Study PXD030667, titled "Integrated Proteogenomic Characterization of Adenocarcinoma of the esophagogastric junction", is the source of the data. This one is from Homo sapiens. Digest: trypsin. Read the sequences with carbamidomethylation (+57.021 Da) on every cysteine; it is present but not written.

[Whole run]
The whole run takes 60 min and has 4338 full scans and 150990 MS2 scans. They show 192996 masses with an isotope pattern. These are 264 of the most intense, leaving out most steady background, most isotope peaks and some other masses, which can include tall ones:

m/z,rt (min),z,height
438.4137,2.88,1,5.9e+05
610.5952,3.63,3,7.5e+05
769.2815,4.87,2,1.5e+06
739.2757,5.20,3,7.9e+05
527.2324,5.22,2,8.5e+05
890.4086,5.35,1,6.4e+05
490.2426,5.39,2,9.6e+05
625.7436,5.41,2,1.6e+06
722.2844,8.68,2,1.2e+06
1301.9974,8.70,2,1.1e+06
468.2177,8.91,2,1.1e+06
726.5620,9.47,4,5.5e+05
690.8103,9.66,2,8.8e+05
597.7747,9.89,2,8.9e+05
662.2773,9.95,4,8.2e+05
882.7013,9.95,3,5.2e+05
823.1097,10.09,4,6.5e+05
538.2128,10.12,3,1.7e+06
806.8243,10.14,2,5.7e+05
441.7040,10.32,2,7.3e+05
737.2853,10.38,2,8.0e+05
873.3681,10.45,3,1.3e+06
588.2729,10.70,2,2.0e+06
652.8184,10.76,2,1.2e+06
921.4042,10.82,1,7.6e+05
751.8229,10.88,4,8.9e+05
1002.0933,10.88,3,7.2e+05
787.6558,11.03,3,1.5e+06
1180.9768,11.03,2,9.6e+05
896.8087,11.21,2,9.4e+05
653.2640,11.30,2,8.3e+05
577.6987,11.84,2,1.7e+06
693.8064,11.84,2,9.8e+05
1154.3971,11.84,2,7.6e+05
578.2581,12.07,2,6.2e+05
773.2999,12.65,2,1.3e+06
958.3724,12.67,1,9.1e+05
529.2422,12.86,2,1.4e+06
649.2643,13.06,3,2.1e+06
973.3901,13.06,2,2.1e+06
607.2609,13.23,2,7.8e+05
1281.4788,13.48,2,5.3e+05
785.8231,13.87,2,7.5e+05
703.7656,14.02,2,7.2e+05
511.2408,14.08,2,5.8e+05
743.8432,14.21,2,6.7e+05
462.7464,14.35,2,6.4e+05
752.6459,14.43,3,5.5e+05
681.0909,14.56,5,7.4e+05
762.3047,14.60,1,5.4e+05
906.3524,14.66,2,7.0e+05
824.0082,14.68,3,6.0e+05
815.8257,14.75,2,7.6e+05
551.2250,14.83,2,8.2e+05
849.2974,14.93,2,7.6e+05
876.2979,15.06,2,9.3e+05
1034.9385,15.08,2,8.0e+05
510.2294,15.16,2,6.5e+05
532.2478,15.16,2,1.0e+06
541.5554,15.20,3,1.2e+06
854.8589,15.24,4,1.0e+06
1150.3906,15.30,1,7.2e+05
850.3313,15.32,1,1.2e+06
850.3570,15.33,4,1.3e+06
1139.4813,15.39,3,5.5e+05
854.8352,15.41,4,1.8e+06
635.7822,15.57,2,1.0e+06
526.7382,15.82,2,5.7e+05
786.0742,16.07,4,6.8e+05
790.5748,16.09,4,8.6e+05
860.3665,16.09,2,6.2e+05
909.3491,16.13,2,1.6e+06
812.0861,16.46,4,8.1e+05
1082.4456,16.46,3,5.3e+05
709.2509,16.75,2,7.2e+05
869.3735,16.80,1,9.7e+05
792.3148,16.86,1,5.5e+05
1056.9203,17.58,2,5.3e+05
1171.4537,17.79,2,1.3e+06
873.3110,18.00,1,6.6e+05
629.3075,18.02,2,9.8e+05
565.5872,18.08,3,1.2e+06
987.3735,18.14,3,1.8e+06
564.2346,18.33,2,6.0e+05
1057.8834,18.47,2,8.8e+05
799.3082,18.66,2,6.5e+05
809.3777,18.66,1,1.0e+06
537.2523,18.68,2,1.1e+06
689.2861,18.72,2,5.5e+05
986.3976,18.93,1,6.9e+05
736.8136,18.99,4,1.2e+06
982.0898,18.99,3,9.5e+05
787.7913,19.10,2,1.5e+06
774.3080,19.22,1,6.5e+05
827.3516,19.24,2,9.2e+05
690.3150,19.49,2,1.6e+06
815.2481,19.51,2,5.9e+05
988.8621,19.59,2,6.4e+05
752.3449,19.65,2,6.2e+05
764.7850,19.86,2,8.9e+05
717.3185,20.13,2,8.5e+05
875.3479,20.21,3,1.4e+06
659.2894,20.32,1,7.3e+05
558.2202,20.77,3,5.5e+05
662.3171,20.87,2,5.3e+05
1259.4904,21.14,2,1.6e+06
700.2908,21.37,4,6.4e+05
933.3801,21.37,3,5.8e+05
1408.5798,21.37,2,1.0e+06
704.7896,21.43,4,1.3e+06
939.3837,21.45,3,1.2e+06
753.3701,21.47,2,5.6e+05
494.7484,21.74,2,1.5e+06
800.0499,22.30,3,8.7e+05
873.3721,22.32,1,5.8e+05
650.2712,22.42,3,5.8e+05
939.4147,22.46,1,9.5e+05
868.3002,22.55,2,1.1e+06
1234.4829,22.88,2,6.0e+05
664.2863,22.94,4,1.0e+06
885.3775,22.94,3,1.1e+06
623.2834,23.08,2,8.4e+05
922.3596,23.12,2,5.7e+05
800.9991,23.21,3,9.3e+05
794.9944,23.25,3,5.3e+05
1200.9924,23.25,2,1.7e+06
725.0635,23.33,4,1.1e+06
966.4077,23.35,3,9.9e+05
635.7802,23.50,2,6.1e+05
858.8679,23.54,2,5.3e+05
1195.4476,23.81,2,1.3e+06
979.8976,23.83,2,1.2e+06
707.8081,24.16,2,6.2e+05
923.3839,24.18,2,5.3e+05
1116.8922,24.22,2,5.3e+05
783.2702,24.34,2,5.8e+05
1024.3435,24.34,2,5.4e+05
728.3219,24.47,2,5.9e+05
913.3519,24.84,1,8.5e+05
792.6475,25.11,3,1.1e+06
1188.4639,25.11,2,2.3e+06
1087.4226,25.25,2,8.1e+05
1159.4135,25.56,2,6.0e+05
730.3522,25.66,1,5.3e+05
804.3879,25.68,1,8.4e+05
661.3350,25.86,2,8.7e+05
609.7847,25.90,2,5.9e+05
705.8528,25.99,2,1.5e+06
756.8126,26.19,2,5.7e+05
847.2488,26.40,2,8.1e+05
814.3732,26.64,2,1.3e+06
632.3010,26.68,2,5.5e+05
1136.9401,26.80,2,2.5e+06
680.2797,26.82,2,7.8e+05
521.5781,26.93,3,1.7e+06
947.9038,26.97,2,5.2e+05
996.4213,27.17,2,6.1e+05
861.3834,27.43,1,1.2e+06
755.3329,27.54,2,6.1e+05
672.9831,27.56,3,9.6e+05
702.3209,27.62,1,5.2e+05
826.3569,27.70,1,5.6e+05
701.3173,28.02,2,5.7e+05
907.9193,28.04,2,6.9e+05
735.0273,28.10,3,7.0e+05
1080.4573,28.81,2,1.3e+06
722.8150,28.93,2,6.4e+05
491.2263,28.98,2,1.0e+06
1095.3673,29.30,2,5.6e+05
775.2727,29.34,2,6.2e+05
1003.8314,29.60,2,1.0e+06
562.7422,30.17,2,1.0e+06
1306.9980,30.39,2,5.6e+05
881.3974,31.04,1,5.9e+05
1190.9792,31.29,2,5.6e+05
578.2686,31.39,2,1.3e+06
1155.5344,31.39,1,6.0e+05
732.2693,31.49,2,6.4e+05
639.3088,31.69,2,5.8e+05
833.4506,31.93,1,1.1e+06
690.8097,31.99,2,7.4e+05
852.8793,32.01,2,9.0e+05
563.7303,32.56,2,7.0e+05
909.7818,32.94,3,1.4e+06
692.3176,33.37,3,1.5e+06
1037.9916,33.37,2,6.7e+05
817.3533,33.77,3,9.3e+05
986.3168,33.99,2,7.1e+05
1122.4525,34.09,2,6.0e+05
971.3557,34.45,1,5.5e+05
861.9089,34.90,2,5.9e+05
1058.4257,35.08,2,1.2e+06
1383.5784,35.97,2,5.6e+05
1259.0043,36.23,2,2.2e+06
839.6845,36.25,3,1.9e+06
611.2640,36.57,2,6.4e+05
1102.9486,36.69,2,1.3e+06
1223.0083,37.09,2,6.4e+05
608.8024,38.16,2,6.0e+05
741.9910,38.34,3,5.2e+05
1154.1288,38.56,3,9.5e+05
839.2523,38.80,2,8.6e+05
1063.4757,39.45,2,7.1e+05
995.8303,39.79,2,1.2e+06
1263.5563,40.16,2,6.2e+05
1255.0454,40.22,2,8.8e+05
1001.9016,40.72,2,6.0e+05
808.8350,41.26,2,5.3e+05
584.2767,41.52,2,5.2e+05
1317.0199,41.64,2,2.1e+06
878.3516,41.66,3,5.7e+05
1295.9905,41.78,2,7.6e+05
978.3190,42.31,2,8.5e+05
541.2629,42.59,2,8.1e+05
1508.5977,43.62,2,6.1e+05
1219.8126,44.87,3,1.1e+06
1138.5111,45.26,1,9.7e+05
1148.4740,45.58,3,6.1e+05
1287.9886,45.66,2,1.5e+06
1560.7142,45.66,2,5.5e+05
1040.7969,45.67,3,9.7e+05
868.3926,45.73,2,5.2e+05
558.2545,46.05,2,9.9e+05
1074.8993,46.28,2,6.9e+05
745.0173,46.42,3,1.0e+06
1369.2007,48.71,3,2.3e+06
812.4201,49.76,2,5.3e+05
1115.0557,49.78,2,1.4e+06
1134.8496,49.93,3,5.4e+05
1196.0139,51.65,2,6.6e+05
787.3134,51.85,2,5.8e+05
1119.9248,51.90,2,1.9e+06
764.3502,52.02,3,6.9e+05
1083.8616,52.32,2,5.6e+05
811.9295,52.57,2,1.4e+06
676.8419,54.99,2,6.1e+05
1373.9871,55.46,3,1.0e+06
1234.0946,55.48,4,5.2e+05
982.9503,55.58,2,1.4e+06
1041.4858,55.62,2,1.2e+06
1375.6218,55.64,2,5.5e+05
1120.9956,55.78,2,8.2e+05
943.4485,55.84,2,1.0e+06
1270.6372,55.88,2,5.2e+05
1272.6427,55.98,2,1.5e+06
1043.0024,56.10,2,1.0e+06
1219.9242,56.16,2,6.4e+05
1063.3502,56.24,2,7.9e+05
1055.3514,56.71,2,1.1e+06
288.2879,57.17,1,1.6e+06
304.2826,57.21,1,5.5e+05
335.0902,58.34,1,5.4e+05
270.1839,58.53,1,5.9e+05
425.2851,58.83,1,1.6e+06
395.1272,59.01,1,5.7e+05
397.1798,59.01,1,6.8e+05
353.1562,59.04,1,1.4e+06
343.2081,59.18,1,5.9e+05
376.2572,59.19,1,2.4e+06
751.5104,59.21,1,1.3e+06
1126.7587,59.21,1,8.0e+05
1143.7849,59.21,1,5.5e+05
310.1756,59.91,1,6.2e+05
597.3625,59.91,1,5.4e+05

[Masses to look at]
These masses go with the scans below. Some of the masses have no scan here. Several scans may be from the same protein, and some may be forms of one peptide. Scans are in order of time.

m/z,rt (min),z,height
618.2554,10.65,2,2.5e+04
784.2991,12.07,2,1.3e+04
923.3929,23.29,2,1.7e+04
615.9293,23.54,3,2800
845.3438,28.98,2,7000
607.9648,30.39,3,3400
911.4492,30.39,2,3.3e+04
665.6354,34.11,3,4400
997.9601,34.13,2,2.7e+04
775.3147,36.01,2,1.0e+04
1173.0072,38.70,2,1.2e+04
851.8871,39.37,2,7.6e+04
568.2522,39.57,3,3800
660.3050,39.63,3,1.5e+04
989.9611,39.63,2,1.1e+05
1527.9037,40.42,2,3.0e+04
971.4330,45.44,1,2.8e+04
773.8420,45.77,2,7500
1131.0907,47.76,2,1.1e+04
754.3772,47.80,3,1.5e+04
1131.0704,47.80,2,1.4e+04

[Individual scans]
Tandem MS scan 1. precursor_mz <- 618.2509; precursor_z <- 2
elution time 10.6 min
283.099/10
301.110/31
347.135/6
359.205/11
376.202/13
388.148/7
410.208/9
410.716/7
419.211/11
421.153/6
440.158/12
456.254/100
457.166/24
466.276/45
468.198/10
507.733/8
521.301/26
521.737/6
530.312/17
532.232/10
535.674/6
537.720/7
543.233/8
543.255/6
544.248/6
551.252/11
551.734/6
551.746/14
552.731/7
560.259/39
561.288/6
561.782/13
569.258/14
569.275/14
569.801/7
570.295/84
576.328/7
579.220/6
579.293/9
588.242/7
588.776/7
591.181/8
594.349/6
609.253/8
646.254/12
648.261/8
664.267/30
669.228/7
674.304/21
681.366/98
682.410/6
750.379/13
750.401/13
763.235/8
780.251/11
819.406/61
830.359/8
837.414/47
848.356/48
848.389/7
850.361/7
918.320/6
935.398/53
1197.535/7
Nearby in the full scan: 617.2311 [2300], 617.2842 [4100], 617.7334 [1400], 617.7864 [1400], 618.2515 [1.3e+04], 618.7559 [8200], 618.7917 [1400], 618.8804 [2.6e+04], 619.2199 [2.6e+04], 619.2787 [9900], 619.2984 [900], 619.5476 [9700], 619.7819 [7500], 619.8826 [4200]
Plausible peptides: {"DGQSS(+79.97)PQPSPR": 0.99}
Source protein: F-actin-uncapping protein LRRC16A (CARMIL1, Q5VZK9)
Fragment annotation:
- 283.099: b3-H2O
- 301.110: b3
- 359.205: y3
- 388.148: b4
- 419.211: y8-H3PO4²⁺
- 456.254: y4
- 457.166: b5-H3PO4
- 468.198: y8²⁺
- 532.232: y9²⁺
- 551.734: y10-H2O²⁺
- 569.275: parent-H3PO4²⁺
- 609.253: parent-H2O²⁺
- 681.366: y6
- 750.379: y7-H3PO4
- 763.235: b7-NH3
- 780.251: b7
- 830.359: y7-H2O
- 837.414: y8-H3PO4
- 848.356: y7
- 935.398: y8

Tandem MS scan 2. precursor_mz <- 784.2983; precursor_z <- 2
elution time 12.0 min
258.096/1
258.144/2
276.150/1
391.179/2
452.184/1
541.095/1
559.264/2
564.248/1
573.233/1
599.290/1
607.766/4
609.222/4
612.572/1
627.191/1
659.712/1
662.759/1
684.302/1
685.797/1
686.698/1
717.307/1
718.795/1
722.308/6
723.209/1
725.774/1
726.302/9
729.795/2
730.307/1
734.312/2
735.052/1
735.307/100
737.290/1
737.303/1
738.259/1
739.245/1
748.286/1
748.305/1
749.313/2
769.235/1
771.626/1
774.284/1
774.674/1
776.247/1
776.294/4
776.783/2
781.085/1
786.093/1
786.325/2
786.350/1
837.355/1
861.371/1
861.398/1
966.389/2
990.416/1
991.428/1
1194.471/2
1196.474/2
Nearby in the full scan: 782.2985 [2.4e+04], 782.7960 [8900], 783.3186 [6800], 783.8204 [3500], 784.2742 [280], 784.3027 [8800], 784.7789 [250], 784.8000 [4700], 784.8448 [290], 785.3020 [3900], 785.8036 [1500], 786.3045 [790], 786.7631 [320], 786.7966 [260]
Plausible peptides: {"GS(+79.97)ESHELNEGGDEK": 0.80, "GSES(+79.97)HELNEGGDEK": 0.10}
Positional isomers that this scan does not fully resolve.
Source protein: F-actin-uncapping protein LRRC16A (CARMIL1, Q5VZK9)
Fragment annotation (top candidate):
- 258.144: y2-H2O
- 276.150: y2
- 391.179: y3
- 564.248: y10²⁺
- 607.766: y11²⁺
- 609.222: b6-H3PO4
- 722.308: b7-H3PO4
- 730.307: y7-H2O
- 735.307: parent-H3PO4²⁺
- 748.305: y7
- 861.398: y8
- 990.416: y9
- 991.428: y9 13C
- 1194.471: b12-H3PO4

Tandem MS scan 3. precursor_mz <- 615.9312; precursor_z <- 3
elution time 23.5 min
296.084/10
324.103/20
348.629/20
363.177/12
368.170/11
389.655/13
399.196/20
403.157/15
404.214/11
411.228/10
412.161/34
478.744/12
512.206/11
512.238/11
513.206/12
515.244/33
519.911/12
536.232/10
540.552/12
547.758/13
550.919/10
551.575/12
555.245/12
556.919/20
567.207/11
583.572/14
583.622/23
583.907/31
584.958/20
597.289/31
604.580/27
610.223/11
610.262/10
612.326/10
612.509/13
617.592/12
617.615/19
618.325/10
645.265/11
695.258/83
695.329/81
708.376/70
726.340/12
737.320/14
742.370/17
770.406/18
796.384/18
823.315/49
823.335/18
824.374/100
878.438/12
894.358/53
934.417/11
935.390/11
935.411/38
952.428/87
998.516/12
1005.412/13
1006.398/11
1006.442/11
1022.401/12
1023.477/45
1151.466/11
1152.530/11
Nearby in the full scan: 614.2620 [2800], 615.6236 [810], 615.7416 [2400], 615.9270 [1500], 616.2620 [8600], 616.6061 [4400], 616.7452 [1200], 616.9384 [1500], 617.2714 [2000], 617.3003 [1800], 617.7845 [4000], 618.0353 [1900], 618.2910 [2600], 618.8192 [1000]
Plausible peptides: {"RS(+79.97)WGQQAQEYQEQK": 0.99}
Source protein: F-actin-uncapping protein LRRC16A (CARMIL1, Q5VZK9)
Fragment annotation:
- 324.103: b2
- 363.177: b6-H3PO4²⁺
- 403.157: b6-H2O²⁺
- 404.214: y3
- 412.161: b6²⁺
- 512.238: y8²⁺
- 515.244: y4-NH3
- 567.207: b4
- 597.289: b5-H3PO4
- 610.262: parent-NH3³⁺
- 695.258: b5
- 695.329: y5
- 737.320: b12-H3PO4²⁺
- 796.384: b7-H3PO4
- 823.315: b6
- 824.374: y6
- 894.358: b7
- 934.417: y7-H2O
- 935.411: y7-NH3
- 952.428: y7
- 1005.412: b8-NH3
- 1006.442: y8-NH3
- 1022.401: b8
- 1023.477: y8
- 1151.466: b9

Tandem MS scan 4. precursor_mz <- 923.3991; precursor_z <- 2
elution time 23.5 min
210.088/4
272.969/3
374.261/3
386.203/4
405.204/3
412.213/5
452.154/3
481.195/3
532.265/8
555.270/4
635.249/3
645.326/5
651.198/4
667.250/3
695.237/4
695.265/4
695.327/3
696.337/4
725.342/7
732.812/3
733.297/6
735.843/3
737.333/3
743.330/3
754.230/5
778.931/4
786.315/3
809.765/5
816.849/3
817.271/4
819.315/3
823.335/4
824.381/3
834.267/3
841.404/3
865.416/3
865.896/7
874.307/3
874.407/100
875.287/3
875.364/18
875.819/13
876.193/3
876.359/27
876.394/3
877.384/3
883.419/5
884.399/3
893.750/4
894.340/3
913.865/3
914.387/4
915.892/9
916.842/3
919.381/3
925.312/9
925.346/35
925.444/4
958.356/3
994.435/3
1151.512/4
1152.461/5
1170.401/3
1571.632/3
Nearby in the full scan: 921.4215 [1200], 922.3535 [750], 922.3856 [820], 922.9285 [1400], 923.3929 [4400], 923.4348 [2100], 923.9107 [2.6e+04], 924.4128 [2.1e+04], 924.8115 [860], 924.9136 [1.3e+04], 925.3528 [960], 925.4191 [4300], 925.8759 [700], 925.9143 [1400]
Same neutral mass as scan 3, in a different charge state and at about the same time. The peaks in common include that scan's b5, y5 and y6.
Plausible peptides: {"RS(+79.97)WGQQAQEYQEQK": 0.99}
Source protein: F-actin-uncapping protein LRRC16A (CARMIL1, Q5VZK9)
Fragment annotation:
- 386.203: y3-H2O
- 412.213: b3-H3PO4
- 532.265: y4
- 695.265: b5
- 695.327: y5
- 725.342: b6-H3PO4
- 737.333: b12-H3PO4²⁺
- 786.315: b12²⁺
- 823.335: b6
- 824.381: y6
- 874.407: parent-H3PO4²⁺
- 876.359: b7-H2O
- 914.387: parent-H2O²⁺
- 1151.512: y9
- 1571.632: b12

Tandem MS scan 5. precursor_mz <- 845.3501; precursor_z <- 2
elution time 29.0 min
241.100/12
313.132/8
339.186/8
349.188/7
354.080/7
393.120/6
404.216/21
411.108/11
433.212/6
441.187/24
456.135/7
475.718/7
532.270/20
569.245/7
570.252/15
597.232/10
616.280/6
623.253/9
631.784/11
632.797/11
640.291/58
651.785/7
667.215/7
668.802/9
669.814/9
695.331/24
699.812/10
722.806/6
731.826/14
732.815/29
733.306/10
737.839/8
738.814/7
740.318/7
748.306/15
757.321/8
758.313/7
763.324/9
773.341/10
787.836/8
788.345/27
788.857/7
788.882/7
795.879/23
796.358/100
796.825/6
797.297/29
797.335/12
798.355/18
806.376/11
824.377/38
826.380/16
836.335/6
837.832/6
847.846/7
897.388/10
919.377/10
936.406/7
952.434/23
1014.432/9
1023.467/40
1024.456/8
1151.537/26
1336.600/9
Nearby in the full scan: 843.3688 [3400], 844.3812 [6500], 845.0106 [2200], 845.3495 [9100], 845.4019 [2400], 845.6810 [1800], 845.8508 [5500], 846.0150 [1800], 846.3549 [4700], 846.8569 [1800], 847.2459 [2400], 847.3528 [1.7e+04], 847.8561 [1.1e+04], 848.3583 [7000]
Against scan 3, this peptide measures about 156.09 Da lighter. Shared peaks include scan 3's y3, y5, y6, y7 and y8. Shifted by that mass: scan 3's b6 to 667.215 (b5 here).
Plausible peptides: {"S(+79.97)WGQQAQEYQEQK": 0.99}
Source protein: F-actin-uncapping protein LRRC16A (CARMIL1, Q5VZK9)
Fragment annotation:
- 313.132: b3-H3PO4
- 354.080: b2
- 404.216: y3
- 411.108: b3
- 441.187: b4-H3PO4
- 532.270: y4
- 569.245: b5-H3PO4
- 631.784: y10-NH3²⁺
- 640.291: y10²⁺
- 667.215: b5
- 668.802: y11²⁺
- 695.331: y5
- 796.358: parent-H3PO4²⁺
- 806.376: y6-H2O
- 824.377: y6
- 836.335: parent-H2O²⁺
- 897.388: b8-H3PO4
- 952.434: y7
- 1023.467: y8
- 1151.537: y9
- 1336.600: y11

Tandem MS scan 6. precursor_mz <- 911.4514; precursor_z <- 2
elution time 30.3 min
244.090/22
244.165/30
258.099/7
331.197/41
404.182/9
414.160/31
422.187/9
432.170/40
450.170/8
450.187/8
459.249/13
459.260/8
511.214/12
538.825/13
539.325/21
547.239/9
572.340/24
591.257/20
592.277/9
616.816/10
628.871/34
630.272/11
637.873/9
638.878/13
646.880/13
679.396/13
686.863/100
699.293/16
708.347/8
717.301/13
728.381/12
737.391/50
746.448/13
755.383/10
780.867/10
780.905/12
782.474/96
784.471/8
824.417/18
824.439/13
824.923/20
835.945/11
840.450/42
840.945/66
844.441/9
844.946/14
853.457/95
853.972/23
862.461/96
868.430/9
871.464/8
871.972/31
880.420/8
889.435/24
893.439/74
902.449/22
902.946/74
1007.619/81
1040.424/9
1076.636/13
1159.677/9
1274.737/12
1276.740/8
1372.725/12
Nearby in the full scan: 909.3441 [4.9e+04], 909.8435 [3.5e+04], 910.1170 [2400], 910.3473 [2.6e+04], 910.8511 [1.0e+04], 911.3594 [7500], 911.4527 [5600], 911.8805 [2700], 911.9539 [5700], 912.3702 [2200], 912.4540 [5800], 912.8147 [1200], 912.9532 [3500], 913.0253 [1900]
Plausible peptides: {"SSSSTPTS(+79.97)PKPLLQSPK": 0.98}
Source protein: F-actin-uncapping protein LRRC16A (CARMIL1, Q5VZK9)
Fragment annotation:
- 244.090: b3-H2O
- 244.165: y2
- 331.197: y3
- 422.187: a5
- 432.170: b5-H2O
- 450.187: b5
- 459.260: y4
- 538.825: y10-H3PO4²⁺
- 547.239: b6
- 572.340: y5
- 591.257: internal PTS(+79.97)PK
- 630.272: b7-H2O
- 637.873: y12-H3PO4²⁺
- 686.863: y12²⁺
- 717.301: b8-H3PO4
- 728.381: y13-H2O²⁺
- 737.391: y13²⁺
- 780.867: b15-H2O²⁺
- 780.905: y14²⁺
- 782.474: y7
- 824.417: y15²⁺
- 824.923: y15²⁺ 13C
- 862.461: parent-H3PO4²⁺
- 902.449: parent-H2O²⁺
- 902.946: parent-NH3²⁺
- 1007.619: y9
- 1040.424: b10
- 1076.636: y10-H3PO4
- 1274.737: y12-H3PO4
- 1372.725: y12

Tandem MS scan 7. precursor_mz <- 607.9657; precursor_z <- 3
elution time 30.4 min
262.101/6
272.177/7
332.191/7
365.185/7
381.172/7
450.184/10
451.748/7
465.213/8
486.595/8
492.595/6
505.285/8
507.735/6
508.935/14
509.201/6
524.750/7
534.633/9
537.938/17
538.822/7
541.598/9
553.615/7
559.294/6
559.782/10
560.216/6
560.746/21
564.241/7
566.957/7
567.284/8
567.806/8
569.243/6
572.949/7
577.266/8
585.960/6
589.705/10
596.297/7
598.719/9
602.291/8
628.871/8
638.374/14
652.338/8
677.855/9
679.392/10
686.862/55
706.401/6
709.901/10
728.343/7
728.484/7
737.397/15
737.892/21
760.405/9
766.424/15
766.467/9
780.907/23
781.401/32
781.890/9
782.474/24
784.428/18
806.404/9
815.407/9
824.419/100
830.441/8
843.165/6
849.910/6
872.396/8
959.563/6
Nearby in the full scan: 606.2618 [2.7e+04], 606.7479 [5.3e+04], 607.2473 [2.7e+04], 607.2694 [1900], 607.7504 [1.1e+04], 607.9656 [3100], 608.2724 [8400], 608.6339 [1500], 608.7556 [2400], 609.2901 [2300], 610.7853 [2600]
Plausible peptides: {"SSSSTPTS(+79.97)PKPLLQSPK": 0.45}
Source protein: F-actin-uncapping protein LRRC16A (CARMIL1, Q5VZK9), if the peptide is right
Fragment annotation:
- 262.101: b3
- 450.184: b5
- 538.822: y10-H3PO4²⁺
- 569.243: b11²⁺
- 602.291: parent-NH3³⁺
- 677.855: y12-H2O²⁺
- 686.862: y12²⁺
- 737.397: y13²⁺
- 737.892: y13²⁺ 13C
- 780.907: y14²⁺
- 782.474: y7
- 815.407: y15-H2O²⁺
- 824.419: y15²⁺

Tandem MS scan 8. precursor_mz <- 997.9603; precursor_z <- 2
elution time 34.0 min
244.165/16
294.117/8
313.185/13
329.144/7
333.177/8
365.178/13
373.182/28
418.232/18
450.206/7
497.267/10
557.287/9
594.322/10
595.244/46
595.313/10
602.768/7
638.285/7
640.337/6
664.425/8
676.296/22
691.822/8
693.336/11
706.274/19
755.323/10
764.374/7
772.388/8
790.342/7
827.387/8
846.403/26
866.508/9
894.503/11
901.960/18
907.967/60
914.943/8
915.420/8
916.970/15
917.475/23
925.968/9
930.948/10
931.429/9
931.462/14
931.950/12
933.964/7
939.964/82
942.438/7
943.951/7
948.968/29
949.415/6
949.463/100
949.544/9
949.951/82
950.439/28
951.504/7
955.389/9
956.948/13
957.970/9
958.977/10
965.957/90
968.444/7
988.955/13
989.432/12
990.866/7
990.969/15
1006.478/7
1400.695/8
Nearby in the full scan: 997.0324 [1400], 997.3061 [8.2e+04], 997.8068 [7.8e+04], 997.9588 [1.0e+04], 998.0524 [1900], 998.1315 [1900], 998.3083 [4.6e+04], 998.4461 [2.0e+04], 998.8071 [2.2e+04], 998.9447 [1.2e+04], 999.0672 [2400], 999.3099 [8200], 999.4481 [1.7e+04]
Plausible peptides: {"SERPPTILM(+15.99)TEEPSS(+79.97)PK": 0.85, "SERPPTILM(+15.99)TEEPS(+79.97)SPK": 0.05}
Positional isomers that this scan does not fully resolve.
Source protein: F-actin-uncapping protein LRRC16A (CARMIL1, Q5VZK9)
Fragment annotation (top candidate):
- 244.165: y2
- 313.185: y3-H3PO4
- 373.182: b3
- 497.267: y5-H3PO4
- 595.244: y5
- 706.274: y6-H2O
- 827.387: b15-H3PO4²⁺
- 866.508: a8
- 894.503: b8
- 948.968: parent-H3PO4²⁺
- 965.957: parent-CH4SO²⁺
- 988.955: parent-H2O²⁺

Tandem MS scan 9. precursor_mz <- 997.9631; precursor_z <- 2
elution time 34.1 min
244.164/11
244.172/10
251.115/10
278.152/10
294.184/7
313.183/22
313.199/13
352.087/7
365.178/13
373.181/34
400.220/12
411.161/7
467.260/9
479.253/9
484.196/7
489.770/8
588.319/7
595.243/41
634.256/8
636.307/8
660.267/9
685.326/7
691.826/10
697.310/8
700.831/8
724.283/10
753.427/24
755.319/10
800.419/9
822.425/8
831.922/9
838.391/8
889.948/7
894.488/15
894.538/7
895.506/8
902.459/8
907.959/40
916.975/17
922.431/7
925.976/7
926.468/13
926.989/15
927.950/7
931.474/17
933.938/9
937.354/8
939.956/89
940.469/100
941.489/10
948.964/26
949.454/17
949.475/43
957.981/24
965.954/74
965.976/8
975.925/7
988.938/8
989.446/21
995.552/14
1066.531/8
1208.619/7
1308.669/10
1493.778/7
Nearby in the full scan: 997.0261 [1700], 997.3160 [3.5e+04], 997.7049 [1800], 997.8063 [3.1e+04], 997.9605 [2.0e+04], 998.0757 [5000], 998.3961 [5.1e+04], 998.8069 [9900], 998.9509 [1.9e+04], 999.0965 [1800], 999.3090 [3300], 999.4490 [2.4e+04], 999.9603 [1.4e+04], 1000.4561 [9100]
The same precursor as scan 8 and at about the same time. Recurring here: scan 8's b3, b8, y2 and y5.
Plausible peptides: {"SERPPTILM(+15.99)TEEPSS(+79.97)PK": 0.85}
Source protein: F-actin-uncapping protein LRRC16A (CARMIL1, Q5VZK9)
Fragment annotation:
- 244.164: y2
- 313.183: y3-H3PO4
- 352.087: internal PSS(+79.97)
- 373.181: b3
- 400.220: y4-H3PO4
- 411.161: y3
- 595.243: y5
- 636.307: b11²⁺
- 691.826: b12-H2O²⁺
- 700.831: b12²⁺
- 724.283: y6
- 894.488: b8
- 937.354: y8-NH3
- 948.964: parent-H3PO4²⁺
- 965.954: parent-CH4SO²⁺
- 988.938: parent-H2O²⁺
- 989.446: parent-NH3²⁺

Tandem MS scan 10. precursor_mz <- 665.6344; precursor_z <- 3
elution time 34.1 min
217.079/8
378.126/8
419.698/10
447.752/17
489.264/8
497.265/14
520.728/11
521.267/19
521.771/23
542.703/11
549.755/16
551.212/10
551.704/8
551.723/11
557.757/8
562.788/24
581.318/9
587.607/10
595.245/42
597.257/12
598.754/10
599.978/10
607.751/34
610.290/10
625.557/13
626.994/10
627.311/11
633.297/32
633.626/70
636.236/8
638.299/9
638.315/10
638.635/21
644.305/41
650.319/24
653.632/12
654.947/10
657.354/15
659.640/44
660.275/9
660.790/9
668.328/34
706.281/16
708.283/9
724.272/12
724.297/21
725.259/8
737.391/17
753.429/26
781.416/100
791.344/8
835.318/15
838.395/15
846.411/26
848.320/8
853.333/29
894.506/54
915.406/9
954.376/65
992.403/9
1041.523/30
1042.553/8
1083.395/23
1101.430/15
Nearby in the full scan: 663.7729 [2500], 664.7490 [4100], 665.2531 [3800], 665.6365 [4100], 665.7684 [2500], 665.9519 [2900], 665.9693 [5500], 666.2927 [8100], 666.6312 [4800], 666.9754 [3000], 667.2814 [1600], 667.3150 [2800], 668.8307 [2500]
Same neutral mass as scan 9, at another charge and at about the same time. Recurring here: scan 9's b8, y5 and y6.
Plausible peptides: {"SERPPTILM(+15.99)TEEPSS(+79.97)PK": 0.80, "SERPPTILM(+15.99)TEEPS(+79.97)SPK": 0.15}
Positional isomers that this scan does not fully resolve.
Source protein: F-actin-uncapping protein LRRC16A (CARMIL1, Q5VZK9)
Fragment annotation (top candidate):
- 217.079: b2
- 447.752: b8²⁺
- 497.265: y5-H3PO4
- 521.267: b9²⁺
- 521.771: b9²⁺ 13C
- 542.703: y9-NH3²⁺
- 551.212: y9²⁺
- 562.788: b10-H2O²⁺
- 595.245: y5
- 598.754: y10-H2O²⁺
- 607.751: y10²⁺
- 627.311: b11-H2O²⁺
- 644.305: parent-CH4SO³⁺
- 650.319: b6-H2O
- 659.640: parent-H2O³⁺
- 668.328: b6
- 706.281: y6-H2O
- 724.297: y6
- 781.416: b7
- 835.318: y7-H2O
- 853.333: y7
- 894.506: b8
- 954.376: y8
- 1041.523: b9
- 1083.395: y9-H2O
- 1101.430: y9

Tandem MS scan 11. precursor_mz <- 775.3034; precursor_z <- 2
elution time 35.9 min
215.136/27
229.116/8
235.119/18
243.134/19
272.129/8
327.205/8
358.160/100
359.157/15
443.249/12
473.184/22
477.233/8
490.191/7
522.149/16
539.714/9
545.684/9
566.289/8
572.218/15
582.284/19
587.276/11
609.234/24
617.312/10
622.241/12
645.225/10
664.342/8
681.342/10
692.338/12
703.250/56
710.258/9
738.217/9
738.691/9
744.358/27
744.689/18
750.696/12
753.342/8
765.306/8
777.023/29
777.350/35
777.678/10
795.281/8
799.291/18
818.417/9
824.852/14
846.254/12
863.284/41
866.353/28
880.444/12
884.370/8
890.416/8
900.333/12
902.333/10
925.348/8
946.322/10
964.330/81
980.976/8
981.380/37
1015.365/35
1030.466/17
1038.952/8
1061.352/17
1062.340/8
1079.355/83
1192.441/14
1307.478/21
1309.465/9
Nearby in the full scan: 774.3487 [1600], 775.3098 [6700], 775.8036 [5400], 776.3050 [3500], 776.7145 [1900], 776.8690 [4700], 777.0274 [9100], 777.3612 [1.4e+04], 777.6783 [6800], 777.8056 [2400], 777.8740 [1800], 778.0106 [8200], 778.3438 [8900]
Plausible peptides: {"LEDLDTCMM(+15.99)T(+79.97)PK": 0.85, "LEDLDTCM(+15.99)MT(+79.97)PK": 0.15}
Positional isomers that this scan does not fully resolve.
Source protein: F-actin-uncapping protein LRRC16A (CARMIL1, Q5VZK9)
Fragment annotation (top candidate):
- 215.136: a2
- 229.116: internal DL
- 243.134: b2
- 327.205: y3-H3PO4
- 358.160: b3
- 473.184: internal EDLD
- 572.218: y4
- 645.225: y10-H2O²⁺
- 703.250: y5
- 710.258: y11-NH3²⁺
- 765.306: y6-H3PO4
- 799.291: y6-CH4SO
- 846.254: y6-NH3
- 863.284: y6
- 866.353: y7-H3PO4
- 900.333: y7-CH4SO
- 946.322: y7-H2O
- 964.330: y7
- 981.380: y8-H3PO4
- 1015.365: y8-CH4SO
- 1061.352: y8-H2O
- 1062.340: y8-NH3
- 1079.355: y8
- 1192.441: y9
- 1307.478: y10

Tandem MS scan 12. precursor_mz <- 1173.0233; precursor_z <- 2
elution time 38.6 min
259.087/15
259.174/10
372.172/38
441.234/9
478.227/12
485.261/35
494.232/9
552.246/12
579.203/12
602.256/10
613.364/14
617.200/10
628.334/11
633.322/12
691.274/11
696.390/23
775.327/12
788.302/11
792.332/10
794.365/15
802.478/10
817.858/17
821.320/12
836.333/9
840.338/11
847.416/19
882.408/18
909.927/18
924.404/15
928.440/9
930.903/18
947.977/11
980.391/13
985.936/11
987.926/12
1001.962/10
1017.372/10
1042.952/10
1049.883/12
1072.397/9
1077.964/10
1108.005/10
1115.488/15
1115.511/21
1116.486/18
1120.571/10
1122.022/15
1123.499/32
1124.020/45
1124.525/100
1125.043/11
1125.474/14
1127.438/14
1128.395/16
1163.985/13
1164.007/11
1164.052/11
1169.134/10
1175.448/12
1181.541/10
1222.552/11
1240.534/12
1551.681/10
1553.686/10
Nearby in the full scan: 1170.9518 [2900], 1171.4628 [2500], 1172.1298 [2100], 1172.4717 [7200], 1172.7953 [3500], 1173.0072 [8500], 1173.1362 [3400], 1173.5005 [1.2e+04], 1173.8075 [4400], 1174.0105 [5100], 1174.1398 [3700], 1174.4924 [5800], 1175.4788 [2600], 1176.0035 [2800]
Plausible peptides: {"IEEIKT(+79.97)PDSFEESQGEEIGK": 0.90}
Source protein: F-actin-uncapping protein LRRC16A (CARMIL1, Q5VZK9)
Fragment annotation:
- 372.172: b3
- 485.261: b4
- 552.246: internal EIKT(+79.97)
- 613.364: b5
- 696.390: b6-H3PO4
- 794.365: b6
- 817.858: y15-H3PO4²⁺
- 847.416: y8
- 930.903: y16²⁺
- 1042.952: y18-H2O²⁺
- 1116.486: y19²⁺
- 1124.020: parent-H3PO4²⁺
- 1124.525: parent-H3PO4²⁺ 13C
- 1164.007: parent-H2O²⁺
- 1222.552: b10-H2O
- 1240.534: b10
- 1551.681: y14

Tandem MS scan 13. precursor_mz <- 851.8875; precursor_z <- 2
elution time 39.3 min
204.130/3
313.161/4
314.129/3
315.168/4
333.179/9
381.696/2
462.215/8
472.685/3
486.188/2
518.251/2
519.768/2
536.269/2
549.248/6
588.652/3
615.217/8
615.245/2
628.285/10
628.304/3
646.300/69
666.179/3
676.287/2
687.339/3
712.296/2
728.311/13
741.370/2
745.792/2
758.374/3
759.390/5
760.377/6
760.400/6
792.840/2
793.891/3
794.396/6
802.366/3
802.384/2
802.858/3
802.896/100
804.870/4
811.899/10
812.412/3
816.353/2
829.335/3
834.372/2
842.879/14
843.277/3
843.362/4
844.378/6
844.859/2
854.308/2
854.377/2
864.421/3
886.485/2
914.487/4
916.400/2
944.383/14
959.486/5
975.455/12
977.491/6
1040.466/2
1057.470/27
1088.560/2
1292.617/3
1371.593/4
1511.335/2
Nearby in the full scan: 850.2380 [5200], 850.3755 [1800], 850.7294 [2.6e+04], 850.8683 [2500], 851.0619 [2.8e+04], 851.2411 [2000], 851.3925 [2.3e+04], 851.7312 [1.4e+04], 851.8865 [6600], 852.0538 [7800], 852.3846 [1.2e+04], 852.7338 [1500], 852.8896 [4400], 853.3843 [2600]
Plausible peptides: {"RSS(+79.97)GFISELPSEEGK": 0.55, "RS(+79.97)SGFISELPSEEGK": 0.40}
Positional isomers that this scan does not fully resolve.
Source protein: F-actin-uncapping protein LRRC16A (CARMIL1, Q5VZK9)
Fragment annotation (top candidate):
- 204.130: y2
- 313.161: b3-H3PO4
- 315.168: y3-H2O
- 333.179: y3
- 462.215: y4
- 536.269: y10-NH3²⁺
- 549.248: y5
- 615.217: b5
- 628.285: y6-H2O
- 646.300: y6
- 728.311: b6
- 741.370: y7-H2O
- 759.390: y7
- 802.896: parent-H3PO4²⁺
- 842.879: parent-H2O²⁺
- 843.362: parent-NH3²⁺
- 944.383: b8
- 959.486: b9-H3PO4
- 975.455: y9
- 1057.470: b9
- 1088.560: y10
- 1292.617: y12

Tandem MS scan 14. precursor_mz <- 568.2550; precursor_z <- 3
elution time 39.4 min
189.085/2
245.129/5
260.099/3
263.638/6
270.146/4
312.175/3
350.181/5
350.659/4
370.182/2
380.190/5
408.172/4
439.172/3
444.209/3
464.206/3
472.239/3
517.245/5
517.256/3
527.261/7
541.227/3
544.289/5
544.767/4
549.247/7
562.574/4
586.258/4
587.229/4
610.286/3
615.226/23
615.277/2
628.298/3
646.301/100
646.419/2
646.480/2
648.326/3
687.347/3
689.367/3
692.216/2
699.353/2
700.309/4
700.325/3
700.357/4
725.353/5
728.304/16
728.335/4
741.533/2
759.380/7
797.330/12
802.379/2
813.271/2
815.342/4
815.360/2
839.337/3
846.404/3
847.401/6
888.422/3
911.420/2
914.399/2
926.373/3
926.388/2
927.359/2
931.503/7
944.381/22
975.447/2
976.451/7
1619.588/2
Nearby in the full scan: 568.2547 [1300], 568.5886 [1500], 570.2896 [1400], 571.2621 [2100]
Plausible peptides: {"RSS(+79.97)GFISELPSEEGK": 0.55, "RS(+79.97)SGFISELPSEEGK": 0.45}
Positional isomers that this scan does not fully resolve.
Source protein: F-actin-uncapping protein LRRC16A (CARMIL1, Q5VZK9)
Fragment annotation (top candidate):
- 370.182: b4-H3PO4
- 380.190: y7²⁺
- 408.172: b7²⁺
- 444.209: y4-H2O
- 517.245: b5-H3PO4
- 544.767: y10²⁺
- 549.247: y5
- 562.574: parent-NH3³⁺
- 587.229: a5
- 615.226: b5
- 628.298: y6-H2O
- 646.301: y6
- 700.309: a6
- 728.304: b6
- 759.380: y7
- 797.330: b7-H2O
- 815.342: b7
- 846.404: b8-H3PO4
- 888.422: y8
- 926.373: b8-H2O
- 927.359: b8-NH3
- 944.381: b8
- 975.447: y9

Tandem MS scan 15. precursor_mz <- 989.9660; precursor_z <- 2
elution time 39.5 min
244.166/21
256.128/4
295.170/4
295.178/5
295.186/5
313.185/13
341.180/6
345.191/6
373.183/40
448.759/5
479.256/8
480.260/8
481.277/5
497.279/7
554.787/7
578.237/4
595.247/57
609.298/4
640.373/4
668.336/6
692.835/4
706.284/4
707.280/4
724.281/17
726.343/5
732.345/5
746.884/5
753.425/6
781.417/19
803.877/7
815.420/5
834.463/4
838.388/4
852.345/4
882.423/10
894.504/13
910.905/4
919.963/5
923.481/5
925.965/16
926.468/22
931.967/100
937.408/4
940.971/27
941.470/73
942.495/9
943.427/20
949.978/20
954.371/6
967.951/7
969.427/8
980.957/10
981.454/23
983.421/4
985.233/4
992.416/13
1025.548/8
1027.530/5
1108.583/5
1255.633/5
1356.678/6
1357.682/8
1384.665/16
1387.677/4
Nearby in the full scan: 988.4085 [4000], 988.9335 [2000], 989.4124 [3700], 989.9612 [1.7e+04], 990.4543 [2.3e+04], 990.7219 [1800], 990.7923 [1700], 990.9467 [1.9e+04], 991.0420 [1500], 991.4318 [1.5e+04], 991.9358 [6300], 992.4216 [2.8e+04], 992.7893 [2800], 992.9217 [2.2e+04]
Against scan 8, the neutral mass is about 15.99 Da lighter. The peaks in common include scan 8's b3, b8, y2 and y5.
Plausible peptides: {"SERPPTILMTEEPSS(+79.97)PK": 0.95, "SERPPTILMTEEPS(+79.97)SPK": 0.05}
Positional isomers that this scan does not fully resolve.
Source protein: F-actin-uncapping protein LRRC16A (CARMIL1, Q5VZK9)
Fragment annotation (top candidate):
- 244.166: y2
- 313.185: y3-H3PO4
- 345.191: a3
- 373.183: b3
- 497.279: y5-H3PO4
- 554.787: b10-H2O²⁺
- 595.247: y5
- 668.336: b6
- 692.835: b12²⁺
- 706.284: y6-H2O
- 724.281: y6
- 753.425: a7
- 781.417: b7
- 803.877: y14²⁺
- 894.504: b8
- 940.971: parent-H3PO4²⁺
- 954.371: y8
- 980.957: parent-H2O²⁺
- 981.454: parent-NH3²⁺
- 1025.548: b9
- 1108.583: b10-H2O
- 1255.633: b11
- 1356.678: a12
- 1357.682: a12 13C
- 1384.665: b12

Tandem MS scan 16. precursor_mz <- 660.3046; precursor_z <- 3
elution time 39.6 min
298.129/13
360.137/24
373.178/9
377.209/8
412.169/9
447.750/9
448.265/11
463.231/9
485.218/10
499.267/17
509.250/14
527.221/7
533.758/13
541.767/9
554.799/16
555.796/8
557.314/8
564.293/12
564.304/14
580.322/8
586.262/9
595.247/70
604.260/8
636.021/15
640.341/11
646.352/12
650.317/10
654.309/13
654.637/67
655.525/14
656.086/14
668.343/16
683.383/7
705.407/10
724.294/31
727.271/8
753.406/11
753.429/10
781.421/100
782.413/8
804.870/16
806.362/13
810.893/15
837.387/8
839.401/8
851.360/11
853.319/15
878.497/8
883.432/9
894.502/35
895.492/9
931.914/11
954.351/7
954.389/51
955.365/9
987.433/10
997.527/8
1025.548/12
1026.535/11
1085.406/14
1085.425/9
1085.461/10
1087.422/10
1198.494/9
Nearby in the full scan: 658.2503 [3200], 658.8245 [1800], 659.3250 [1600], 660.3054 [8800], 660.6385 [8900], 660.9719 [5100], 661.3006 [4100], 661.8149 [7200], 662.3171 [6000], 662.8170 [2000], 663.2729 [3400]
The same neutral mass as scan 15, in a different charge state and at about the same time. Shared peaks include that scan's b3, b6, b7, b8, b9, y5, y6 and y8.
Plausible peptides: {"SERPPTILMTEEPSS(+79.97)PK": 0.80, "SERPPTILMTEEPS(+79.97)SPK": 0.15}
Positional isomers that this scan does not fully resolve.
Source protein: F-actin-uncapping protein LRRC16A (CARMIL1, Q5VZK9)
Fragment annotation (top candidate):
- 298.129: y5²⁺
- 360.137: internal TEE
- 373.178: b3
- 447.750: b8²⁺
- 554.799: b10-H2O²⁺
- 595.247: y5
- 640.341: a6
- 650.317: b6-H2O
- 654.309: parent-H2O³⁺
- 654.637: parent-NH3³⁺
- 668.343: b6
- 724.294: y6
- 753.429: a7
- 781.421: b7
- 853.319: y7
- 894.502: b8
- 954.389: y8
- 987.433: y9-H3PO4
- 1025.548: b9
- 1085.425: y9
- 1198.494: y10

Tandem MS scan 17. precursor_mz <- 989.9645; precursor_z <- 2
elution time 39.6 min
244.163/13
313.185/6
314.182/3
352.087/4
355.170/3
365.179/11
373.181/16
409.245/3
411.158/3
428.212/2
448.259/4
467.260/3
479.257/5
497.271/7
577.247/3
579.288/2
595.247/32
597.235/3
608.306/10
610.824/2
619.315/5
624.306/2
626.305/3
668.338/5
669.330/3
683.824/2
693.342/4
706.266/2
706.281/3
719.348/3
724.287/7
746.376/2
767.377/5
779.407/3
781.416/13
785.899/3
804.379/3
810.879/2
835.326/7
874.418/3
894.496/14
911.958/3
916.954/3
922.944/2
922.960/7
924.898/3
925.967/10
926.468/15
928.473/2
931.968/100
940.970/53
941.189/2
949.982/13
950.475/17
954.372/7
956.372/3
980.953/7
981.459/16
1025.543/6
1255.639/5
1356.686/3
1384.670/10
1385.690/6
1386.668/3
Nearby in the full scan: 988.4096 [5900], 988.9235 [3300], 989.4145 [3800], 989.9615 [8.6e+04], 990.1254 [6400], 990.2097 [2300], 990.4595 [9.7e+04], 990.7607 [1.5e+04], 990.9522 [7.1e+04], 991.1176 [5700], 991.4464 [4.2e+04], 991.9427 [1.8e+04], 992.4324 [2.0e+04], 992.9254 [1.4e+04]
Same precursor as scan 15 and at about the same time. The peaks in common include that scan's b8, b9, b11, b12, y2, y5, y6 and y8.
Plausible peptides: {"SERPPTILMTEEPSS(+79.97)PK": 0.98}
Source protein: F-actin-uncapping protein LRRC16A (CARMIL1, Q5VZK9)
Fragment annotation:
- 244.163: y2
- 313.185: y3-H3PO4
- 352.087: internal PSS(+79.97)
- 355.170: b3-H2O
- 373.181: b3
- 409.245: internal PPTI
- 411.158: y3
- 497.271: y5-H3PO4
- 577.247: y5-H2O
- 595.247: y5
- 619.315: b11-H2O²⁺
- 626.305: y6-H3PO4
- 668.338: b6
- 683.824: b12-H2O²⁺
- 706.281: y6-H2O
- 724.287: y6
- 781.416: b7
- 835.326: y7-H2O
- 894.496: b8
- 940.970: parent-H3PO4²⁺
- 954.372: y8
- 980.953: parent-H2O²⁺
- 981.459: parent-NH3²⁺
- 1025.543: b9
- 1255.639: b11
- 1384.670: b12

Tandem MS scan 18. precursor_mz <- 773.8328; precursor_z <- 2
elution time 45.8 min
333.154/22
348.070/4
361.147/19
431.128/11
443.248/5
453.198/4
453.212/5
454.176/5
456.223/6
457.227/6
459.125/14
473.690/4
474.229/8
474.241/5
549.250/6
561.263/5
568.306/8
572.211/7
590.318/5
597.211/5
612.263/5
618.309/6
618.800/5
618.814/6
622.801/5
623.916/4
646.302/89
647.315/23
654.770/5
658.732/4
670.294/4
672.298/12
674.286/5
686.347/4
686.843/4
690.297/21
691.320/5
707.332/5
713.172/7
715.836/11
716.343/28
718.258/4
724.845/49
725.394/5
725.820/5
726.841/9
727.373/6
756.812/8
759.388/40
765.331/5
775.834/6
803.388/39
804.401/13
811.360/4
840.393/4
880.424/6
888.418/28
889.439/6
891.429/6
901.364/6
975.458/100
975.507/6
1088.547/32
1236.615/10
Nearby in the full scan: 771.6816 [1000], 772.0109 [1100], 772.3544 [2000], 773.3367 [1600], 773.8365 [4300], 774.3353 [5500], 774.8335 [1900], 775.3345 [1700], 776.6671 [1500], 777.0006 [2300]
Plausible peptides: {"S(+79.97)SGFISELPSEEGK": 0.55, "SS(+79.97)GFISELPSEEGK": 0.45}
Positional isomers that this scan does not fully resolve.
Source protein: F-actin-uncapping protein LRRC16A (CARMIL1, Q5VZK9)
Fragment annotation (top candidate):
- 361.147: b4-H3PO4
- 431.128: a4
- 443.248: internal ISEL
- 459.125: b4
- 474.229: b5-H3PO4
- 549.250: y5
- 561.263: b6-H3PO4
- 572.211: b5
- 618.309: y11²⁺
- 618.814: y11²⁺ 13C
- 646.302: y6
- 690.297: b7-H3PO4
- 724.845: parent-H3PO4²⁺
- 759.388: y7
- 765.331: parent-NH3²⁺
- 803.388: b8-H3PO4
- 888.418: y8
- 901.364: b8
- 975.458: y9
- 1088.547: y10

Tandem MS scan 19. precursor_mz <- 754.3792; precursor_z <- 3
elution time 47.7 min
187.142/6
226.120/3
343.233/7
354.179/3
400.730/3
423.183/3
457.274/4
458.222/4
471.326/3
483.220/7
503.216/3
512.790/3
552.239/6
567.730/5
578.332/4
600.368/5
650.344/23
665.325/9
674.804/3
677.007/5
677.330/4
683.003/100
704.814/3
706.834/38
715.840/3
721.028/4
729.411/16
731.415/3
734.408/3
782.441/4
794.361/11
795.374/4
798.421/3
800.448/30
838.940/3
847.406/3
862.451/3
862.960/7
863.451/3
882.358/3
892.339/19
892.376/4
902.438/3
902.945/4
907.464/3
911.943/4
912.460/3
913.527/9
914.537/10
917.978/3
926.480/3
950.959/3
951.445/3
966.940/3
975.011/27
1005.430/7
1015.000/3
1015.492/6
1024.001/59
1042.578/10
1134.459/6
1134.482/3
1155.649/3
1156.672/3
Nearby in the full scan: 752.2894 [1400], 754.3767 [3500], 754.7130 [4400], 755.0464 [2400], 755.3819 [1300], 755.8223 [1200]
Plausible peptides: {"TLPQQES(+79.97)LEIELAEEKPVK": 0.99}
Source protein: F-actin-uncapping protein LRRC16A (CARMIL1, Q5VZK9)
Fragment annotation:
- 187.142: a2
- 226.120: internal PQ
- 343.233: y3
- 354.179: internal PQQ
- 400.730: y7²⁺
- 457.274: y8²⁺
- 458.222: internal AEEK
- 471.326: y4
- 483.220: internal PQQE
- 512.790: y9-H2O²⁺
- 578.332: y10²⁺
- 600.368: y5
- 683.003: y17³⁺
- 729.411: y6
- 782.441: y7-H2O
- 798.421: y14-H3PO4²⁺
- 800.448: y7
- 847.406: y14²⁺
- 862.451: y15-H3PO4²⁺
- 902.438: y15-H2O²⁺
- 902.945: y15-H2O²⁺ 13C
- 913.527: y8
- 914.537: y8 13C
- 926.480: y16-H3PO4²⁺
- 950.959: b16-H2O²⁺
- 951.445: b16-NH3²⁺
- 975.011: y17-H3PO4²⁺
- 1015.000: y17-H2O²⁺
- 1015.492: y17-NH3²⁺
- 1024.001: y17²⁺
- 1042.578: y9
- 1155.649: y10

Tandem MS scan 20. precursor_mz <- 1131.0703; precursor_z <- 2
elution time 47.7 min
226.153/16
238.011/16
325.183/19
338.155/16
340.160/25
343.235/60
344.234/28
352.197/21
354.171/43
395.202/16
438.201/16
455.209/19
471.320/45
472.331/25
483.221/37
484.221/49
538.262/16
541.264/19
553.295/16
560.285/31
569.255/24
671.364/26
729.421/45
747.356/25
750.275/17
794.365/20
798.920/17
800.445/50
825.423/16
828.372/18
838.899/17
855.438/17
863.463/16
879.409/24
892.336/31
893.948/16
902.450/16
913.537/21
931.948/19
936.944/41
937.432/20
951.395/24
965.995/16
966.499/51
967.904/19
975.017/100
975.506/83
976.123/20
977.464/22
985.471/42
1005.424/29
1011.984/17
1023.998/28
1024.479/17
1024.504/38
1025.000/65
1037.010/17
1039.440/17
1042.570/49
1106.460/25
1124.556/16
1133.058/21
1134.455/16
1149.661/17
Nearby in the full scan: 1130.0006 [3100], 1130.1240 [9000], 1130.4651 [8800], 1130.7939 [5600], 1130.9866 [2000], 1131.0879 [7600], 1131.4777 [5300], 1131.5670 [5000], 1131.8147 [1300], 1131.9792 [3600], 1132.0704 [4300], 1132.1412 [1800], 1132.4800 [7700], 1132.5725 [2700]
Same neutral mass as scan 19, in a different charge state and at about the same time. Shared peaks include scan 19's y3, y4, y6, y7, y8, y9 and y17²⁺.
Plausible peptides: {"TLPQQES(+79.97)LEIELAEEKPVK": 0.85, "T(+79.97)LPQQESLEIELAEEKPVK": 0.05}
Positional isomers that this scan does not fully resolve.
Source protein: F-actin-uncapping protein LRRC16A (CARMIL1, Q5VZK9)
Fragment annotation (top candidate):
- 343.235: y3
- 471.320: y4
- 729.421: y6
- 800.445: y7
- 838.899: y14-NH3²⁺
- 902.450: y15-H2O²⁺
- 913.537: y8
- 975.017: y17-H3PO4²⁺
- 1023.998: y17²⁺
- 1024.504: y17²⁺ 13C
- 1025.000: y17²⁺ 13C2
- 1042.570: y9
- 1106.460: b9

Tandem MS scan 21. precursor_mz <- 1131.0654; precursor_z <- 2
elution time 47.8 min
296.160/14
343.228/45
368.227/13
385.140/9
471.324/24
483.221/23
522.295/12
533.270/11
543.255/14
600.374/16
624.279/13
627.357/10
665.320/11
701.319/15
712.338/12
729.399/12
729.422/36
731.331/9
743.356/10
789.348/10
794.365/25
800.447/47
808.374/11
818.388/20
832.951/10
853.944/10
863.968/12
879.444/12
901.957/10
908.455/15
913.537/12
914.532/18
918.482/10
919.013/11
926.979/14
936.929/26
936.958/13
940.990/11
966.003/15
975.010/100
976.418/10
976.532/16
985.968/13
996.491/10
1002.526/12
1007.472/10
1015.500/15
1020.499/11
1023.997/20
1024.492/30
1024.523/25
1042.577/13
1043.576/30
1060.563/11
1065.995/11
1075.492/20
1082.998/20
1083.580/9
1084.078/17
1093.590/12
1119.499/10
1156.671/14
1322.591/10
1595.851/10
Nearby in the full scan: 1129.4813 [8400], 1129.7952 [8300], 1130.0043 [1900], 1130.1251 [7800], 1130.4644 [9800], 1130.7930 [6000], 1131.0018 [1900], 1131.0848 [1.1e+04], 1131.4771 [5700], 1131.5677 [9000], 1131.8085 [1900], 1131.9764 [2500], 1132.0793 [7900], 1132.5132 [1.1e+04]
Same neutral mass as scan 19, at another charge and at about the same time. The peaks in common include that scan's y3, y4, y5, y6, y7, y8, y9 and y17²⁺.
Plausible peptides: {"TLPQQES(+79.97)LEIELAEEKPVK": 0.99}
Source protein: F-actin-uncapping protein LRRC16A (CARMIL1, Q5VZK9)
Fragment annotation:
- 343.228: y3
- 471.324: y4
- 483.221: internal PQQE
- 600.374: y5
- 729.422: y6
- 800.447: y7
- 879.444: b8-H3PO4
- 913.537: y8
- 975.010: y17-H3PO4²⁺
- 1015.500: y17-NH3²⁺
- 1023.997: y17²⁺
- 1024.492: y17²⁺ 13C
- 1042.577: y9
- 1595.851: y14-H3PO4

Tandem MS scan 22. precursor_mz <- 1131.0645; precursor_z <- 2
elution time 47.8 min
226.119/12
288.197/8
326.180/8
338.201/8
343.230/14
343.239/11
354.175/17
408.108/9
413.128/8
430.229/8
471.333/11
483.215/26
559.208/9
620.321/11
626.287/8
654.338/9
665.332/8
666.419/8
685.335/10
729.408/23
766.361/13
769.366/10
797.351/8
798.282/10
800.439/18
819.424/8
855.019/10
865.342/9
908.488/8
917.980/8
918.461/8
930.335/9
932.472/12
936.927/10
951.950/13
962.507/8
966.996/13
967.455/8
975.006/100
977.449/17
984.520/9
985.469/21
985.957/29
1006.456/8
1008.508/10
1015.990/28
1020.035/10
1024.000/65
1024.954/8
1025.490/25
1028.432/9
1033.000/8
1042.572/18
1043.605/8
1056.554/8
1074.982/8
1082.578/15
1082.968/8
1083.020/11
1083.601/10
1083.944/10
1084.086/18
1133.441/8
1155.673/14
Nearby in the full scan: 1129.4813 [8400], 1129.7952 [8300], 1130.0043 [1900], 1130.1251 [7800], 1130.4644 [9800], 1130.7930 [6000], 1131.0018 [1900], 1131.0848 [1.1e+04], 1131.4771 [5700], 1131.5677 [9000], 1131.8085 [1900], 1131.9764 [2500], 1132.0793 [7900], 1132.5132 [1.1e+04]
Same neutral mass as scan 19, at another charge and at about the same time. The peaks in common include scan 19's y3, y4, y6, y7, y9, y10 and y17²⁺.
Plausible peptides: {"TLPQQES(+79.97)LEIELAEEKPVK": 0.99}
Source protein: F-actin-uncapping protein LRRC16A (CARMIL1, Q5VZK9)
Fragment annotation:
- 343.230: y3
- 354.175: internal PQQ
- 471.333: y4
- 483.215: internal PQQE
- 729.408: y6
- 766.361: b7-H3PO4
- 800.439: y7
- 975.006: y17-H3PO4²⁺
- 977.449: b8
- 1008.508: b9-H3PO4
- 1024.000: y17²⁺
- 1042.572: y9
- 1155.673: y10

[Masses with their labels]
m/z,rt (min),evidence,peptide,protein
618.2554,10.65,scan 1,DGQSS(+79.97)PQPSPR,CARMIL1
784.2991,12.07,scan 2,GS(+79.97)ESHELNEGGDEK (site uncertain),CARMIL1
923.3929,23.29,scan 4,RS(+79.97)WGQQAQEYQEQK,CARMIL1
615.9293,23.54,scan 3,RS(+79.97)WGQQAQEYQEQK,CARMIL1
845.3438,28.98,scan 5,S(+79.97)WGQQAQEYQEQK,CARMIL1
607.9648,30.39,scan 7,SSSSTPTS(+79.97)PKPLLQSPK (only a guess),"CARMIL1, if the peptide is right"
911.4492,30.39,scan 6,SSSSTPTS(+79.97)PKPLLQSPK,CARMIL1
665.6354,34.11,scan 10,SERPPTILM(+15.99)TEEPSS(+79.97)PK (site uncertain),CARMIL1
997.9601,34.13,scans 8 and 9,SERPPTILM(+15.99)TEEPSS(+79.97)PK,CARMIL1
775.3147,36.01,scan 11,LEDLDTCMM(+15.99)T(+79.97)PK (site uncertain),CARMIL1
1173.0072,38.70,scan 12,IEEIKT(+79.97)PDSFEESQGEEIGK,CARMIL1
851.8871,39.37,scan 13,RSS(+79.97)GFISELPSEEGK (site uncertain),CARMIL1
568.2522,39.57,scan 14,RSS(+79.97)GFISELPSEEGK (site uncertain),CARMIL1
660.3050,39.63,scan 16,SERPPTILMTEEPSS(+79.97)PK (site uncertain),CARMIL1
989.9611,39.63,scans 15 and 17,SERPPTILMTEEPSS(+79.97)PK,CARMIL1
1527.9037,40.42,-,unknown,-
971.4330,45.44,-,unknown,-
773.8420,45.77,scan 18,S(+79.97)SGFISELPSEEGK (site uncertain),CARMIL1
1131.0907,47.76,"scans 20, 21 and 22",TLPQQES(+79.97)LEIELAEEKPVK,CARMIL1
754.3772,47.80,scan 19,TLPQQES(+79.97)LEIELAEEKPVK,CARMIL1
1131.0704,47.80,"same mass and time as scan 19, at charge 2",TLPQQES(+79.97)LEIELAEEKPVK,CARMIL1

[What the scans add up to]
- Scans 1, 2, 3, 4, 5, 6, 8, 9, 10, 11, 12, 13, 14, 15, 16, 17, 18, 19, 20, 21 and 22: 11 peptides of F-actin-uncapping protein LRRC16A (CARMIL1, Q5VZK9). These scans cover residues 874-892, 907-918, 966-980, 1046-1059, 1080-1096, 1123-1142, 1247-1263, 1311-1321 and 1330-1343 of its 1371 residues. Scan 7 may belong here too.